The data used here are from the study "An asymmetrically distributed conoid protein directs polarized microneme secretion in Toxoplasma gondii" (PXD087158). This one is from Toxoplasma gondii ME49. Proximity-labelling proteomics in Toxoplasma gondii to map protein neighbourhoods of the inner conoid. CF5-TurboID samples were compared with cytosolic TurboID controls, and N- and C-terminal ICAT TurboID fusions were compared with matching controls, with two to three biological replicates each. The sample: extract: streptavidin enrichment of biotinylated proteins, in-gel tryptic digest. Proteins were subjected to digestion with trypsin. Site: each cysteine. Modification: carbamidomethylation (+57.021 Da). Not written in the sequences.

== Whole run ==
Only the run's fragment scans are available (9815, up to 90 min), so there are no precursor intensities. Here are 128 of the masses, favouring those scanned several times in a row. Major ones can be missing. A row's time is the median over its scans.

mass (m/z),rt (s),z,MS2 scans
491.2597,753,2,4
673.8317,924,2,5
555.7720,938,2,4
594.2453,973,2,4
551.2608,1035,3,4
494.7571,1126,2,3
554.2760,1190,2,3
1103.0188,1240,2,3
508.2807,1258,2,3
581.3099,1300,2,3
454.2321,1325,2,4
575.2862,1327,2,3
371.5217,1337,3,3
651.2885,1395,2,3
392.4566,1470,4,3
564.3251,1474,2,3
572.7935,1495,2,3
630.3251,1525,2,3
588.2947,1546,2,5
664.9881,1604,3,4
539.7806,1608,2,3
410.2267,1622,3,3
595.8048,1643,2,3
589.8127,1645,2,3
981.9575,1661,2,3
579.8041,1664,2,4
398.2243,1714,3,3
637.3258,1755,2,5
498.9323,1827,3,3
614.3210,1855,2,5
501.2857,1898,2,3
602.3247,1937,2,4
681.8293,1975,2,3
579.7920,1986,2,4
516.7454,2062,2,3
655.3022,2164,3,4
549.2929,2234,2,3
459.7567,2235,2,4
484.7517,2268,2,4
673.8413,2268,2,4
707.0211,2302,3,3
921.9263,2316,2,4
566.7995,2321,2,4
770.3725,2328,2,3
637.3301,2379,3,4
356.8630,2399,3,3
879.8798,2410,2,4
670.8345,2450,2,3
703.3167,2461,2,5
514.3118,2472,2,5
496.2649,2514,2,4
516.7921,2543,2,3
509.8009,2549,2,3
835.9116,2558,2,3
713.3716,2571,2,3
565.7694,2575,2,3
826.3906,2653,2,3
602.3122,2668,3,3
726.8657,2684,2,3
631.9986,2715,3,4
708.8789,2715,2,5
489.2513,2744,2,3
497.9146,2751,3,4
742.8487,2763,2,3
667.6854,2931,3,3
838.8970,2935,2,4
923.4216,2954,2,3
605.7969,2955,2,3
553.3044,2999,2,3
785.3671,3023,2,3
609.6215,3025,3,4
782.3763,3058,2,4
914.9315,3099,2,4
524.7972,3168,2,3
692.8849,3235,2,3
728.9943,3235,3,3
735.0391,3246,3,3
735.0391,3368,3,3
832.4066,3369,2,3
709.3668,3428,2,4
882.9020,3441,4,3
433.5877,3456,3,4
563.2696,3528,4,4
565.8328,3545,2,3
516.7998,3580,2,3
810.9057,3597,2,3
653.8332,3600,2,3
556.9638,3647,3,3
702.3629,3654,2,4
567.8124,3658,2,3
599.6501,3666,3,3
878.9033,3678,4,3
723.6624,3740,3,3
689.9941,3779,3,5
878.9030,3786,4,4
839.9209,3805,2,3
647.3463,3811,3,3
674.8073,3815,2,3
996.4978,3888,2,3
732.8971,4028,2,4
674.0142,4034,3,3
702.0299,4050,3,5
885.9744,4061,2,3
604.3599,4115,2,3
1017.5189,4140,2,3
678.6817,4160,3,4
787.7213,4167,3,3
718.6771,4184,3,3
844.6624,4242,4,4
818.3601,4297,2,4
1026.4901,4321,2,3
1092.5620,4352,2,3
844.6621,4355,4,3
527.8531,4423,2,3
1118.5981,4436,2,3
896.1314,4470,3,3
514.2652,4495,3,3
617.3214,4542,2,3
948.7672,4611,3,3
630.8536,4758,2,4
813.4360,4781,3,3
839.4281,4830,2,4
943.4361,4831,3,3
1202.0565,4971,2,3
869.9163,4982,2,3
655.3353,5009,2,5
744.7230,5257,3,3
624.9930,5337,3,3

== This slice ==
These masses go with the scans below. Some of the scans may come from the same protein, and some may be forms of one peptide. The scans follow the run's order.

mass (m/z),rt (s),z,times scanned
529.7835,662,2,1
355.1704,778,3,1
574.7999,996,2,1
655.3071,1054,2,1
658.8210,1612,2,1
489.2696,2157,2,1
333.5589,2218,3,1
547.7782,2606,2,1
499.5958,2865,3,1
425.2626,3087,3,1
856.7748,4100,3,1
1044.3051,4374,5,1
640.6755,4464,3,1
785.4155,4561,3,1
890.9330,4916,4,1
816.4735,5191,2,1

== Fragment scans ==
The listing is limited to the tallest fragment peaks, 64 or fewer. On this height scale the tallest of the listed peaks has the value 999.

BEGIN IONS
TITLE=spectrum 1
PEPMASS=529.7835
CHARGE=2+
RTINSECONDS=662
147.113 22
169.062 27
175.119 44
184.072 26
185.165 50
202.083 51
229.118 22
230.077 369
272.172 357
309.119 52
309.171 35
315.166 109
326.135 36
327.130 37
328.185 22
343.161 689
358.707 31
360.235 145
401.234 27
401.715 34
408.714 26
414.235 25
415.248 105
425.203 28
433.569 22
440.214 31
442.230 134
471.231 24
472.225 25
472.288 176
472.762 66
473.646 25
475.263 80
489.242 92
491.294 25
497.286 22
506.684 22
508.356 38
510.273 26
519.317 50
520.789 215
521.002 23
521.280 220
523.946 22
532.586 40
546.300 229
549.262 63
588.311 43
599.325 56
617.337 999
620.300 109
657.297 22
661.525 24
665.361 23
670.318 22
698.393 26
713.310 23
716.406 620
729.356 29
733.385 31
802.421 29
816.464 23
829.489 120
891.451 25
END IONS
Candidates, best first:
- NDLVAADGRK [0.99]
From: lipoate--protein ligase (TGME49_271820, S8EYM8)
Fragment assignments: y1 147.113 | y3 360.235 | y4 475.263 | y5 546.300 | y6 617.337 | y6++ 309.171 | y7 716.406 | y7++ 358.707 | y8 829.489 | y8++ 415.248 | y9++ 472.762 | b2 230.077 | b3 343.161 | b4 442.230 | y6-H2O 599.325 | y7-H2O 698.393 | b3-NH3 326.135 | b4-NH3 425.203 | a2 202.083 | a3 315.166 | a4 414.235 | internal-DL 229.118 | internal-DLV 328.185

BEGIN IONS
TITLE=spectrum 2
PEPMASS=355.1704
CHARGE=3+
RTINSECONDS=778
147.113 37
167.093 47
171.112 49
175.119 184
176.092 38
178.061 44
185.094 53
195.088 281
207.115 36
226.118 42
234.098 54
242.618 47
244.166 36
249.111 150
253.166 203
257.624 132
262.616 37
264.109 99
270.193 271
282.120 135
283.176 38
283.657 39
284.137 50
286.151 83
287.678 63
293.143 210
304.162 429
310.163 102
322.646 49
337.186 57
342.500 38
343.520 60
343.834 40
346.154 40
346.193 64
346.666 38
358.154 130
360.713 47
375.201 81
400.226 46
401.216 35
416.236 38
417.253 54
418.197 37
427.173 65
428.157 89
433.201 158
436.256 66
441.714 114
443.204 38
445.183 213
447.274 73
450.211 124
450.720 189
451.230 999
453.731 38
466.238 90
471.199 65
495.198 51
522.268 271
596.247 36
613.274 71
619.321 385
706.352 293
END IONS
Candidates, best first:
- YGHSPAFER [0.99]
From: lipoate--protein ligase (TGME49_271820, S8EYM8)
Fragment assignments: y1 175.119 | y2 304.162 | y3 451.230 | y3++ 226.118 | y4 522.268 | y5 619.321 | y5++ 310.163 | y6 706.352 | y8++ 450.720 | b3 358.154 | b4 445.183 | b6 613.274 | y2-H2O 286.151 | y8-H2O++ 441.714 | b4-H2O 427.173 | b5-H2O++ 262.616 | internal-GH-CO 167.093 | internal-SP 185.094 | internal-GH 195.088 | internal-GHS-H2O 264.109 | internal-GHS 282.120

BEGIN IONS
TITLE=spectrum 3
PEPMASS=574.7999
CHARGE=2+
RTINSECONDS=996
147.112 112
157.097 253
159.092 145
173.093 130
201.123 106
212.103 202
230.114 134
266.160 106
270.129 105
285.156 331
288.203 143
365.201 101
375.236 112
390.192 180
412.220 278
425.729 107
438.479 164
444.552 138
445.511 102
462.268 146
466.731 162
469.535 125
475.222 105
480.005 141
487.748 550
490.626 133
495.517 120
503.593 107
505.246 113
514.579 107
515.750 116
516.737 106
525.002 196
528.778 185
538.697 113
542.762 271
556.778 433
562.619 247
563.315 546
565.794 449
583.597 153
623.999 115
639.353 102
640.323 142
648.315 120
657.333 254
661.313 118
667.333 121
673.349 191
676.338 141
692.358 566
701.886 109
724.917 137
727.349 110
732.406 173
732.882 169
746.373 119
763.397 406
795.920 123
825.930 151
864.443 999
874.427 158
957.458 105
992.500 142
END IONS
Candidates, best first:
- GVQTAETSSLR [0.99]
From: Myosin G (TGME49_314780, A0A125YV37)
Fragment assignments: y2 288.203 | y3 375.236 | y4 462.268 | y5 563.315 | y6 692.358 | y7 763.397 | y8 864.443 | y9 992.500 | b2 157.097 | b3 285.156 | y7-NH3 746.373 | y9-H2O++ 487.748 | b10-NH3 957.458 | parent-H2O++ 565.794

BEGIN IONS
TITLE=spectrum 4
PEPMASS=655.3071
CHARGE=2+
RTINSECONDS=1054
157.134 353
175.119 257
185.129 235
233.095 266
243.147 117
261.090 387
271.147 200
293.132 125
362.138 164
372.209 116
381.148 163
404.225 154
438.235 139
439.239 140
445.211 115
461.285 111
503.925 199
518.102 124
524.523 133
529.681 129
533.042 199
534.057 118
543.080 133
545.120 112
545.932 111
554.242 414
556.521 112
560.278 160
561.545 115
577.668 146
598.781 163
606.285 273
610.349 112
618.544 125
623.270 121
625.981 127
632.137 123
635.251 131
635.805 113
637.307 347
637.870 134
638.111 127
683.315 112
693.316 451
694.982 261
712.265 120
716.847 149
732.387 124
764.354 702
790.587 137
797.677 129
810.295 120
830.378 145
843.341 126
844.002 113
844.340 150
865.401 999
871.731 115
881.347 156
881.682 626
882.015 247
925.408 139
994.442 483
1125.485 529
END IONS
Candidates, best first:
- AIMETASSDTQR [0.99]
From: Myosin G (TGME49_314780, A0A125YV37)
Fragment assignments: y1 175.119 | y3 404.225 | y5 606.285 | y6 693.316 | y7 764.354 | y8 865.401 | y9 994.442 | y10 1125.485 | b2 185.129 | b4 445.211 | y10-H2O++ 554.242 | a2 157.134 | internal-MET 362.138

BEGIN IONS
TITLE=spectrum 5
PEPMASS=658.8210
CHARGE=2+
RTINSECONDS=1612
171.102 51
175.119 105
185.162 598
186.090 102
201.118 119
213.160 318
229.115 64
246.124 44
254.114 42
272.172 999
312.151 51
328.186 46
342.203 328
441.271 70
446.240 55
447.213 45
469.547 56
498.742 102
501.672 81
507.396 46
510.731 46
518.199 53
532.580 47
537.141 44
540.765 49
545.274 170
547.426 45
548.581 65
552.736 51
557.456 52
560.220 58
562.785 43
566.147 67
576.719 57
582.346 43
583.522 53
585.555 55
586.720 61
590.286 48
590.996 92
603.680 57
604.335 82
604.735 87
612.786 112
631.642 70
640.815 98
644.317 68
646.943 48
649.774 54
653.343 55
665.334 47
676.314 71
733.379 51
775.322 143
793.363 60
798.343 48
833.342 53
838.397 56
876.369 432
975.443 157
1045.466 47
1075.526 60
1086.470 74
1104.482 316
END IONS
Candidates, best first:
- LVEVTDDGTDPR [0.99]
From: Myosin G (TGME49_314780, A0A125YV37)
Fragment assignments: y1 175.119 | y2 272.172 | y7 775.322 | y8 876.369 | y9 975.443 | y10 1104.482 | b2 213.160 | b3 342.203 | b4 441.271 | b10 1045.466 | y10-H2O 1086.470 | a2 185.162 | internal-VEV 328.186

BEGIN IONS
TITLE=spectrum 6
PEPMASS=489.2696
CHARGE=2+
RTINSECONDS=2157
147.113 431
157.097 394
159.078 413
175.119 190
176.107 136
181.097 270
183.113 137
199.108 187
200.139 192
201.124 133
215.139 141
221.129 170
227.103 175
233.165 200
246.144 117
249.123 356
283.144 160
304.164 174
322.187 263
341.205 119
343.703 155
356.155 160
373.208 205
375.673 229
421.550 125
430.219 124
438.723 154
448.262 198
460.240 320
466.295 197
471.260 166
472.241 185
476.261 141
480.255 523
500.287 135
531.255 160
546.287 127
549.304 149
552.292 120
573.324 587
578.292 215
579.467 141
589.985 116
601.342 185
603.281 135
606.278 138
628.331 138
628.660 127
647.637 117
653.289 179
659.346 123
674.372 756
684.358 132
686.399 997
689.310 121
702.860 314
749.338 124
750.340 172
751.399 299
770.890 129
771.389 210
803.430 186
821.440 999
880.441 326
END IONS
Candidates, best first:
- GVFTISPEK [0.99]
From: Myosin G (TGME49_314780, A0A125YV37)
Fragment assignments: y1 147.113 | y3 373.208 | y4 460.240 | y5 573.324 | y6 674.372 | y7 821.440 | b2 157.097 | b3 304.164 | y7-H2O 803.430 | b5-H2O 500.287

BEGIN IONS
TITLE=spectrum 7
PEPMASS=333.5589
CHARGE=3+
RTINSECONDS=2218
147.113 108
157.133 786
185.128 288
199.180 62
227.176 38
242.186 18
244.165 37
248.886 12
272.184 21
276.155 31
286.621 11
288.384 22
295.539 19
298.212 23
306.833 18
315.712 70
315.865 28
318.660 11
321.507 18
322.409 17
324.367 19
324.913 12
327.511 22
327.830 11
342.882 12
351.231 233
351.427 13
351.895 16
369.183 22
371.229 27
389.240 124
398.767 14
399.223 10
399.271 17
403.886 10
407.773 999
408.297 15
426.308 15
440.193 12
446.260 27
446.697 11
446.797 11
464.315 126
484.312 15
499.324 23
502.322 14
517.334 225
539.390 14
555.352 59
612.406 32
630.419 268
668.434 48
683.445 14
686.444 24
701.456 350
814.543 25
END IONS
Candidates, best first:
- AILAIKLEK [0.99]
From: lipoate--protein ligase (TGME49_271820, S8EYM8)
Fragment assignments: y1 147.113 | y2 276.155 | y3 389.240 | y4 517.334 | y5 630.419 | y5++ 315.712 | y6 701.456 | y6++ 351.231 | y7 814.543 | y7++ 407.773 | y7+++ 272.184 | y8++ 464.315 | b2 185.128 | b3 298.212 | y3-H2O 371.229 | y4-H2O 499.324 | y5-H2O 612.406 | y6-H2O 683.445 | y7-H2O++ 398.767 | a2 157.133 | internal-IL-CO 199.180 | internal-IL 227.176 | internal-IK 242.186 | internal-LAIK 426.308 | internal-IKLE 484.312

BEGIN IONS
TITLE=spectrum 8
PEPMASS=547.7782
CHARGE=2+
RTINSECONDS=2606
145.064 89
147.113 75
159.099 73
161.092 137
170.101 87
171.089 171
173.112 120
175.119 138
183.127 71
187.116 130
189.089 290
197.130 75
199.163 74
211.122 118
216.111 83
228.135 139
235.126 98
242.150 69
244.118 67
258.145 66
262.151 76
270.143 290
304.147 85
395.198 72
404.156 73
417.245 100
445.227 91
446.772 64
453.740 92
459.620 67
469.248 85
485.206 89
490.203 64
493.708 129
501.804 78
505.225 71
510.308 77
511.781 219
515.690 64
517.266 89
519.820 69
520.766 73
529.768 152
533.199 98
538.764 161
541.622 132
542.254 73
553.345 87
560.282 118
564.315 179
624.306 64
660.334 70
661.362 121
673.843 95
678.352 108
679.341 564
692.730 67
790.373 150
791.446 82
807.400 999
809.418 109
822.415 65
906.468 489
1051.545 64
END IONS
Candidates, best first:
- STVQDFLER [0.99]
From: Myosin G (TGME49_314780, A0A125YV37)
Fragment assignments: y1 175.119 | y3 417.245 | y4 564.315 | y5 679.341 | y6 807.400 | y7 906.468 | y7++ 453.740 | b2 189.089 | y6-NH3 790.373 | y6-H2O++ 395.198 | y7-NH3++ 445.227 | b3-H2O 270.143 | a2 161.092 | internal-VQ 228.135

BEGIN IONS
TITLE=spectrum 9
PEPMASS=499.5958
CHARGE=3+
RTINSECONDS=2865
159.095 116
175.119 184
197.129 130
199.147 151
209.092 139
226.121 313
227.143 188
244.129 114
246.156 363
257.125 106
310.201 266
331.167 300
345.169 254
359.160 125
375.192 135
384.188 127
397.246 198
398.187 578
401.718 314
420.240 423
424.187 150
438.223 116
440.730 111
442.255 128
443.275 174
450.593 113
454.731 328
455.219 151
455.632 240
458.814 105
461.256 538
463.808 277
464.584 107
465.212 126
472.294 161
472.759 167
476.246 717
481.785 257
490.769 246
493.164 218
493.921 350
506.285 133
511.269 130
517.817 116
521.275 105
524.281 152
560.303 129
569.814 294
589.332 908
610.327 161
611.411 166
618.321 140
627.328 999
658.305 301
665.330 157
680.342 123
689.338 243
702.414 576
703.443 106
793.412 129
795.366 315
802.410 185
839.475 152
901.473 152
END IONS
Candidates, best first:
- DKDDLAHLLTEAR [0.99]
From: Myosin G (TGME49_314780, A0A125YV37)
Fragment assignments: y1 175.119 | y2 246.156 | y4 476.246 | y5 589.332 | y6 702.414 | y7 839.475 | y7++ 420.240 | y10++ 569.814 | y11++ 627.328 | y12+++ 461.256 | b2 244.129 | b3 359.160 | b6 658.305 | b7 795.366 | b7++ 398.187 | b8++ 454.731 | b9++ 511.269 | y11-H2O++ 618.321 | b2-H2O 226.121 | parent-NH3+++ 493.921

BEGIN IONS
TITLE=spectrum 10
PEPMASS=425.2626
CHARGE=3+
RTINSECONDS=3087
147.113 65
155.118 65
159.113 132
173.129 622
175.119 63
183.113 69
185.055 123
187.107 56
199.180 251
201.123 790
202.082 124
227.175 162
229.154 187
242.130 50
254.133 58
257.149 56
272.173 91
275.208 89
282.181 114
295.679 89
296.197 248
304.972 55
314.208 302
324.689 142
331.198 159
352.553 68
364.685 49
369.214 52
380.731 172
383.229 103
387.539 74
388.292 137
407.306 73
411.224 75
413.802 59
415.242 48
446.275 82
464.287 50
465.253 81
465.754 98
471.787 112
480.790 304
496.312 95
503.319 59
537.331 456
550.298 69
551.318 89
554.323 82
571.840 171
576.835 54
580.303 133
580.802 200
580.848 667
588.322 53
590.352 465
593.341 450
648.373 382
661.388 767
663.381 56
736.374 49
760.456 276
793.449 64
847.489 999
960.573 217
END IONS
Candidates, best first:
- LSLLSVASDIKK [0.99]
From: Myosin G (TGME49_314780, A0A125YV37)
Fragment assignments: y1 147.113 | y2 275.208 | y3 388.292 | y4 503.319 | y5 590.352 | y5++ 295.679 | y6 661.388 | y6++ 331.198 | y7 760.456 | y7++ 380.731 | y8 847.489 | y9 960.573 | y9++ 480.790 | y10++ 537.331 | y11++ 580.848 | b2 201.123 | b3 314.208 | y8-H2O++ 415.242 | y9-H2O++ 471.787 | y11-H2O++ 571.840 | b2-H2O 183.113 | b3-H2O 296.197 | b5-H2O 496.312 | a2 173.129 | internal-SV-CO 159.113 | internal-SV 187.107 | internal-LL-CO 199.180 | internal-LL 227.175

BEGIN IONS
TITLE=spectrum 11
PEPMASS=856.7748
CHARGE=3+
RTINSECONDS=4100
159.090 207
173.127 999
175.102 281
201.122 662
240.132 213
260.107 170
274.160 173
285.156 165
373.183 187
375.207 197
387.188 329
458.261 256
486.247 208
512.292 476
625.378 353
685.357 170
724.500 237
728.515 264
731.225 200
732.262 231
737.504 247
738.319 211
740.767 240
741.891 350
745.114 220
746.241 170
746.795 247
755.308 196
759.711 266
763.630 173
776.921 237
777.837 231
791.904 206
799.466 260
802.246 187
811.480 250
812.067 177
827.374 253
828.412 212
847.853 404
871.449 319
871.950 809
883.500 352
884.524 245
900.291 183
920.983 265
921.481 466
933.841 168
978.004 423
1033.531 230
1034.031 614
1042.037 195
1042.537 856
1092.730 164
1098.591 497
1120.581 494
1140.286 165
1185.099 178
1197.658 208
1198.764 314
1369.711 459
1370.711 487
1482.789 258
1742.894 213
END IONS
Candidates, best first:
- SLEGVQNVCVLGDVSEASVLHTVR [0.99]
From: Myosin G (TGME49_314780, A0A125YV37)
Fragment assignments: y4 512.292 | y5 625.378 | y7 811.480 | y10 1098.591 | y11 1197.658 | y13 1369.711 | y13++ 685.357 | y14 1482.789 | y14++ 741.891 | y16++ 871.449 | y17++ 920.983 | y18++ 978.004 | y19++ 1042.037 | b2 201.122 | b4 387.188 | a2 173.127 | internal-GVQ 285.156 | y17++ isotope 921.481 | y13 isotope 1370.711

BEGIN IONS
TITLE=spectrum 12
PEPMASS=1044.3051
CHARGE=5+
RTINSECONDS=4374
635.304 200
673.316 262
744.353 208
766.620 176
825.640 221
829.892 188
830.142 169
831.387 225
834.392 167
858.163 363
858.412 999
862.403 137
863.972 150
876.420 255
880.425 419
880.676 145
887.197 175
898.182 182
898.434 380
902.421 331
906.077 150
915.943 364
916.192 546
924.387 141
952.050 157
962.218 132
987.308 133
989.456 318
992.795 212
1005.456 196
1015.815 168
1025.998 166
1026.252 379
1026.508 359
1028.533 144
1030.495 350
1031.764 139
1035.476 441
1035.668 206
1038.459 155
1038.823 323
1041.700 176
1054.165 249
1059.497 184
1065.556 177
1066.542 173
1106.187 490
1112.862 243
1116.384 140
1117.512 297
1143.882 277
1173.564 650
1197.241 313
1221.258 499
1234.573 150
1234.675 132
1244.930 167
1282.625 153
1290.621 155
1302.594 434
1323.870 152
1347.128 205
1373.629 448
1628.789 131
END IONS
Candidates, best first: unknown

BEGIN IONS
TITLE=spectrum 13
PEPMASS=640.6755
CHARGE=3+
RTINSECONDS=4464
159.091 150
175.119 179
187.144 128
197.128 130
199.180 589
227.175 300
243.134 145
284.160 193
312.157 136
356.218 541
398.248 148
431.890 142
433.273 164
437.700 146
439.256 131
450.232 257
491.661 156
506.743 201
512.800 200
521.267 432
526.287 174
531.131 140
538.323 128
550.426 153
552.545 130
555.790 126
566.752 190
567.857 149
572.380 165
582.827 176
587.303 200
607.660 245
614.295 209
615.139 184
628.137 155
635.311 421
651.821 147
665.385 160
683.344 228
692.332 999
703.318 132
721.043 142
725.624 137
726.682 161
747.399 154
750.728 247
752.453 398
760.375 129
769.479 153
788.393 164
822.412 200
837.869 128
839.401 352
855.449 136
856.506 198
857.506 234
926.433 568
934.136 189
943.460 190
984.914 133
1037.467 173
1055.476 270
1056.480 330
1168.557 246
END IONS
Candidates, best first:
- ILEISPVLESFGNASTSR [0.99]
From: Myosin G (TGME49_314780, A0A125YV37)
Fragment assignments: y1 175.119 | y4 450.232 | y5 521.267 | y6 635.311 | y7 692.332 | y8 839.401 | y9 926.433 | y10 1055.476 | y11 1168.557 | b2 227.175 | b3 356.218 | b7 752.453 | y10-H2O 1037.467 | b5-H2O 538.323 | a2 199.180 | internal-PV 197.128 | internal-LE 243.134 | internal-SPV 284.160 | internal-PVLE 439.256 | internal-PVLES 526.287 | y10 isotope 1056.480

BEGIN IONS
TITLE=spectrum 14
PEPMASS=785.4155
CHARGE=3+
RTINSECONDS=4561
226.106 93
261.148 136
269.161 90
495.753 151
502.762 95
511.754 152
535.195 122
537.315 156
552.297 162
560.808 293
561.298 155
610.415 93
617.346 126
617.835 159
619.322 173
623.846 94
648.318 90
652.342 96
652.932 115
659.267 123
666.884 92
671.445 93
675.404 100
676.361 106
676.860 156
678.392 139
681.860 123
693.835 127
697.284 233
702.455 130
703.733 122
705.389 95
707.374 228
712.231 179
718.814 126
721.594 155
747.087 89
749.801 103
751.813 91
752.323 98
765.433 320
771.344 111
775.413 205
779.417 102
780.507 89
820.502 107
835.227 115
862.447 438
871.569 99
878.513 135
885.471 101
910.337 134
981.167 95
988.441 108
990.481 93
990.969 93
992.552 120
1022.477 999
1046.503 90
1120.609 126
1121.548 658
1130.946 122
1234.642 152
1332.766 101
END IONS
Candidates, best first:
- VIHSSQILNQLVCSGVMEAIR [0.99]
From: Myosin G (TGME49_314780, A0A125YV37)
Fragment assignments: y5 619.322 | y7 775.413 | y8 862.447 | y9 1022.477 | y10 1121.548 | y11 1234.642 | y12++ 681.860 | b6 652.342 | b7 765.433 | b8 878.513 | b9 992.552 | b10 1120.609 | b10++ 560.808 | b11++ 617.346 | b12 1332.766 | b12++ 666.884 | b10-NH3++ 552.297 | parent-H2O+++ 779.417

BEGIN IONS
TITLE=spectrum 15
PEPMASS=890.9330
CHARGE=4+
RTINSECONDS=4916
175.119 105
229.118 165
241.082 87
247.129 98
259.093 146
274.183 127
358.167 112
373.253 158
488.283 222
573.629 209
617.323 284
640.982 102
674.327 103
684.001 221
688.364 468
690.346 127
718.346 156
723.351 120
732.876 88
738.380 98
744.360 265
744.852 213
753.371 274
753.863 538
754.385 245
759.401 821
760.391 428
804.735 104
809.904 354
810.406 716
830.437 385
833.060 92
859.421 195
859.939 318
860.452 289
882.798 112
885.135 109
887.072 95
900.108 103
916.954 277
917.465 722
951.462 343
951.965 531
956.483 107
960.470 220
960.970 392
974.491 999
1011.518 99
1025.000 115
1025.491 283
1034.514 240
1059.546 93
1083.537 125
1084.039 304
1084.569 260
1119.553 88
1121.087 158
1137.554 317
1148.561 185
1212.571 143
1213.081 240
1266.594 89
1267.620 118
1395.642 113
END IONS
Candidates, best first:
- TLHAGITHENLCSAIVDSFVEEYGSAAAEDVVR [0.99]
From: lipoate--protein ligase (TGME49_271820, S8EYM8)
Fragment assignments: y1 175.119 | y3 373.253 | y4 488.283 | y5 617.323 | y6 688.364 | y7 759.401 | y8 830.437 | y9 917.465 | y10 974.491 | y11 1137.554 | y12 1266.594 | y13 1395.642 | b12++ 674.327 | b14++ 753.371 | b15++ 809.904 | b17++ 916.954 | b18++ 960.470 | b20++ 1083.537 | b22++ 1212.571 | y10-H2O 956.483 | y11-H2O 1119.553 | b14-H2O++ 744.360 | b14-NH3++ 744.852 | b18-H2O++ 951.462 | b18-NH3++ 951.965 | b19-H2O++ 1025.000 | b19-NH3++ 1025.491 | internal-VE 229.118 | internal-EE-H2O 241.082 | internal-EE 259.093 | b18++ isotope 960.970 | b20++ isotope 1084.039 | b22++ isotope 1213.081

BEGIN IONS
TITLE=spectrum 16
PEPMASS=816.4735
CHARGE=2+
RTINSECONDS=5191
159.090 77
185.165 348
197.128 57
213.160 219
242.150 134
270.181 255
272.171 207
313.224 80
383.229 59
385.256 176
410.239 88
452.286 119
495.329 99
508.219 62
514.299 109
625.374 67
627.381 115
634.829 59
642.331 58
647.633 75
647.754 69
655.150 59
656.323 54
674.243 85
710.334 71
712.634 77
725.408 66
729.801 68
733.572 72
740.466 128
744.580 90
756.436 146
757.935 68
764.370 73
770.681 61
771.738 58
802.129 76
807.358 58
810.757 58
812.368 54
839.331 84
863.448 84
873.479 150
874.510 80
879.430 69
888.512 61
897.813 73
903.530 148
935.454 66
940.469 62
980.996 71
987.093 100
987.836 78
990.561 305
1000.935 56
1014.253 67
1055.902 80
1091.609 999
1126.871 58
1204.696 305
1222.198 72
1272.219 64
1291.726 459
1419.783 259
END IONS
Candidates, best first:
- VLGASITSYLLELPR [0.99]
From: Myosin G (TGME49_314780, A0A125YV37)
Fragment assignments: y2 272.171 | y3 385.256 | y4 514.299 | y5 627.381 | y6 740.466 | y7 903.530 | y8 990.561 | y9 1091.609 | y10 1204.696 | y11 1291.726 | y13 1419.783 | b2 213.160 | b3 270.181 | y14-H2O++ 757.935 | b5-H2O 410.239 | a2 185.165 | internal-LGA 242.150

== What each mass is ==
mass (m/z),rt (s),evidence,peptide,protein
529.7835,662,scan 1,NDLVAADGRK,lipoate--protein ligase (S8EYM8)
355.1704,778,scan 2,YGHSPAFER,lipoate--protein ligase (S8EYM8)
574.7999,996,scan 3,GVQTAETSSLR,Myosin G (A0A125YV37)
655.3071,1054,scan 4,AIMETASSDTQR,Myosin G (A0A125YV37)
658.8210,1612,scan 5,LVEVTDDGTDPR,Myosin G (A0A125YV37)
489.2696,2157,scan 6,GVFTISPEK,Myosin G (A0A125YV37)
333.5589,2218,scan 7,AILAIKLEK,lipoate--protein ligase (S8EYM8)
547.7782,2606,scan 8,STVQDFLER,Myosin G (A0A125YV37)
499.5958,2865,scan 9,DKDDLAHLLTEAR,Myosin G (A0A125YV37)
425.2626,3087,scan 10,LSLLSVASDIKK,Myosin G (A0A125YV37)
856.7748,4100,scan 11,SLEGVQNVCVLGDVSEASVLHTVR,Myosin G (A0A125YV37)
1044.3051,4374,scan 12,unassigned,-
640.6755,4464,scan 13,ILEISPVLESFGNASTSR,Myosin G (A0A125YV37)
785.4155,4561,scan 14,VIHSSQILNQLVCSGVMEAIR,Myosin G (A0A125YV37)
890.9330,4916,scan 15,TLHAGITHENLCSAIVDSFVEEYGSAAAEDVVR,lipoate--protein ligase (S8EYM8)
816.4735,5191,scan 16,VLGASITSYLLELPR,Myosin G (A0A125YV37)

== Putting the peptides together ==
- Scans 1, 2, 7 and 15: 4 peptides of lipoate--protein ligase (TGME49_271820, S8EYM8). These scans cover residues 247-256, 312-344, 381-389 and 446-454 of its 476 residues.
- Scans 3, 4, 5, 6, 8, 9, 10, 11, 13, 14 and 16: 11 peptides of Myosin G (TGME49_314780, A0A125YV37). These scans cover residues 30-41, 63-86, 244-261, 282-296, 663-674, 719-739, 808-816, 996-1008, 1082-1093, 1103-1113 and 1987-1995 of its 2059 residues.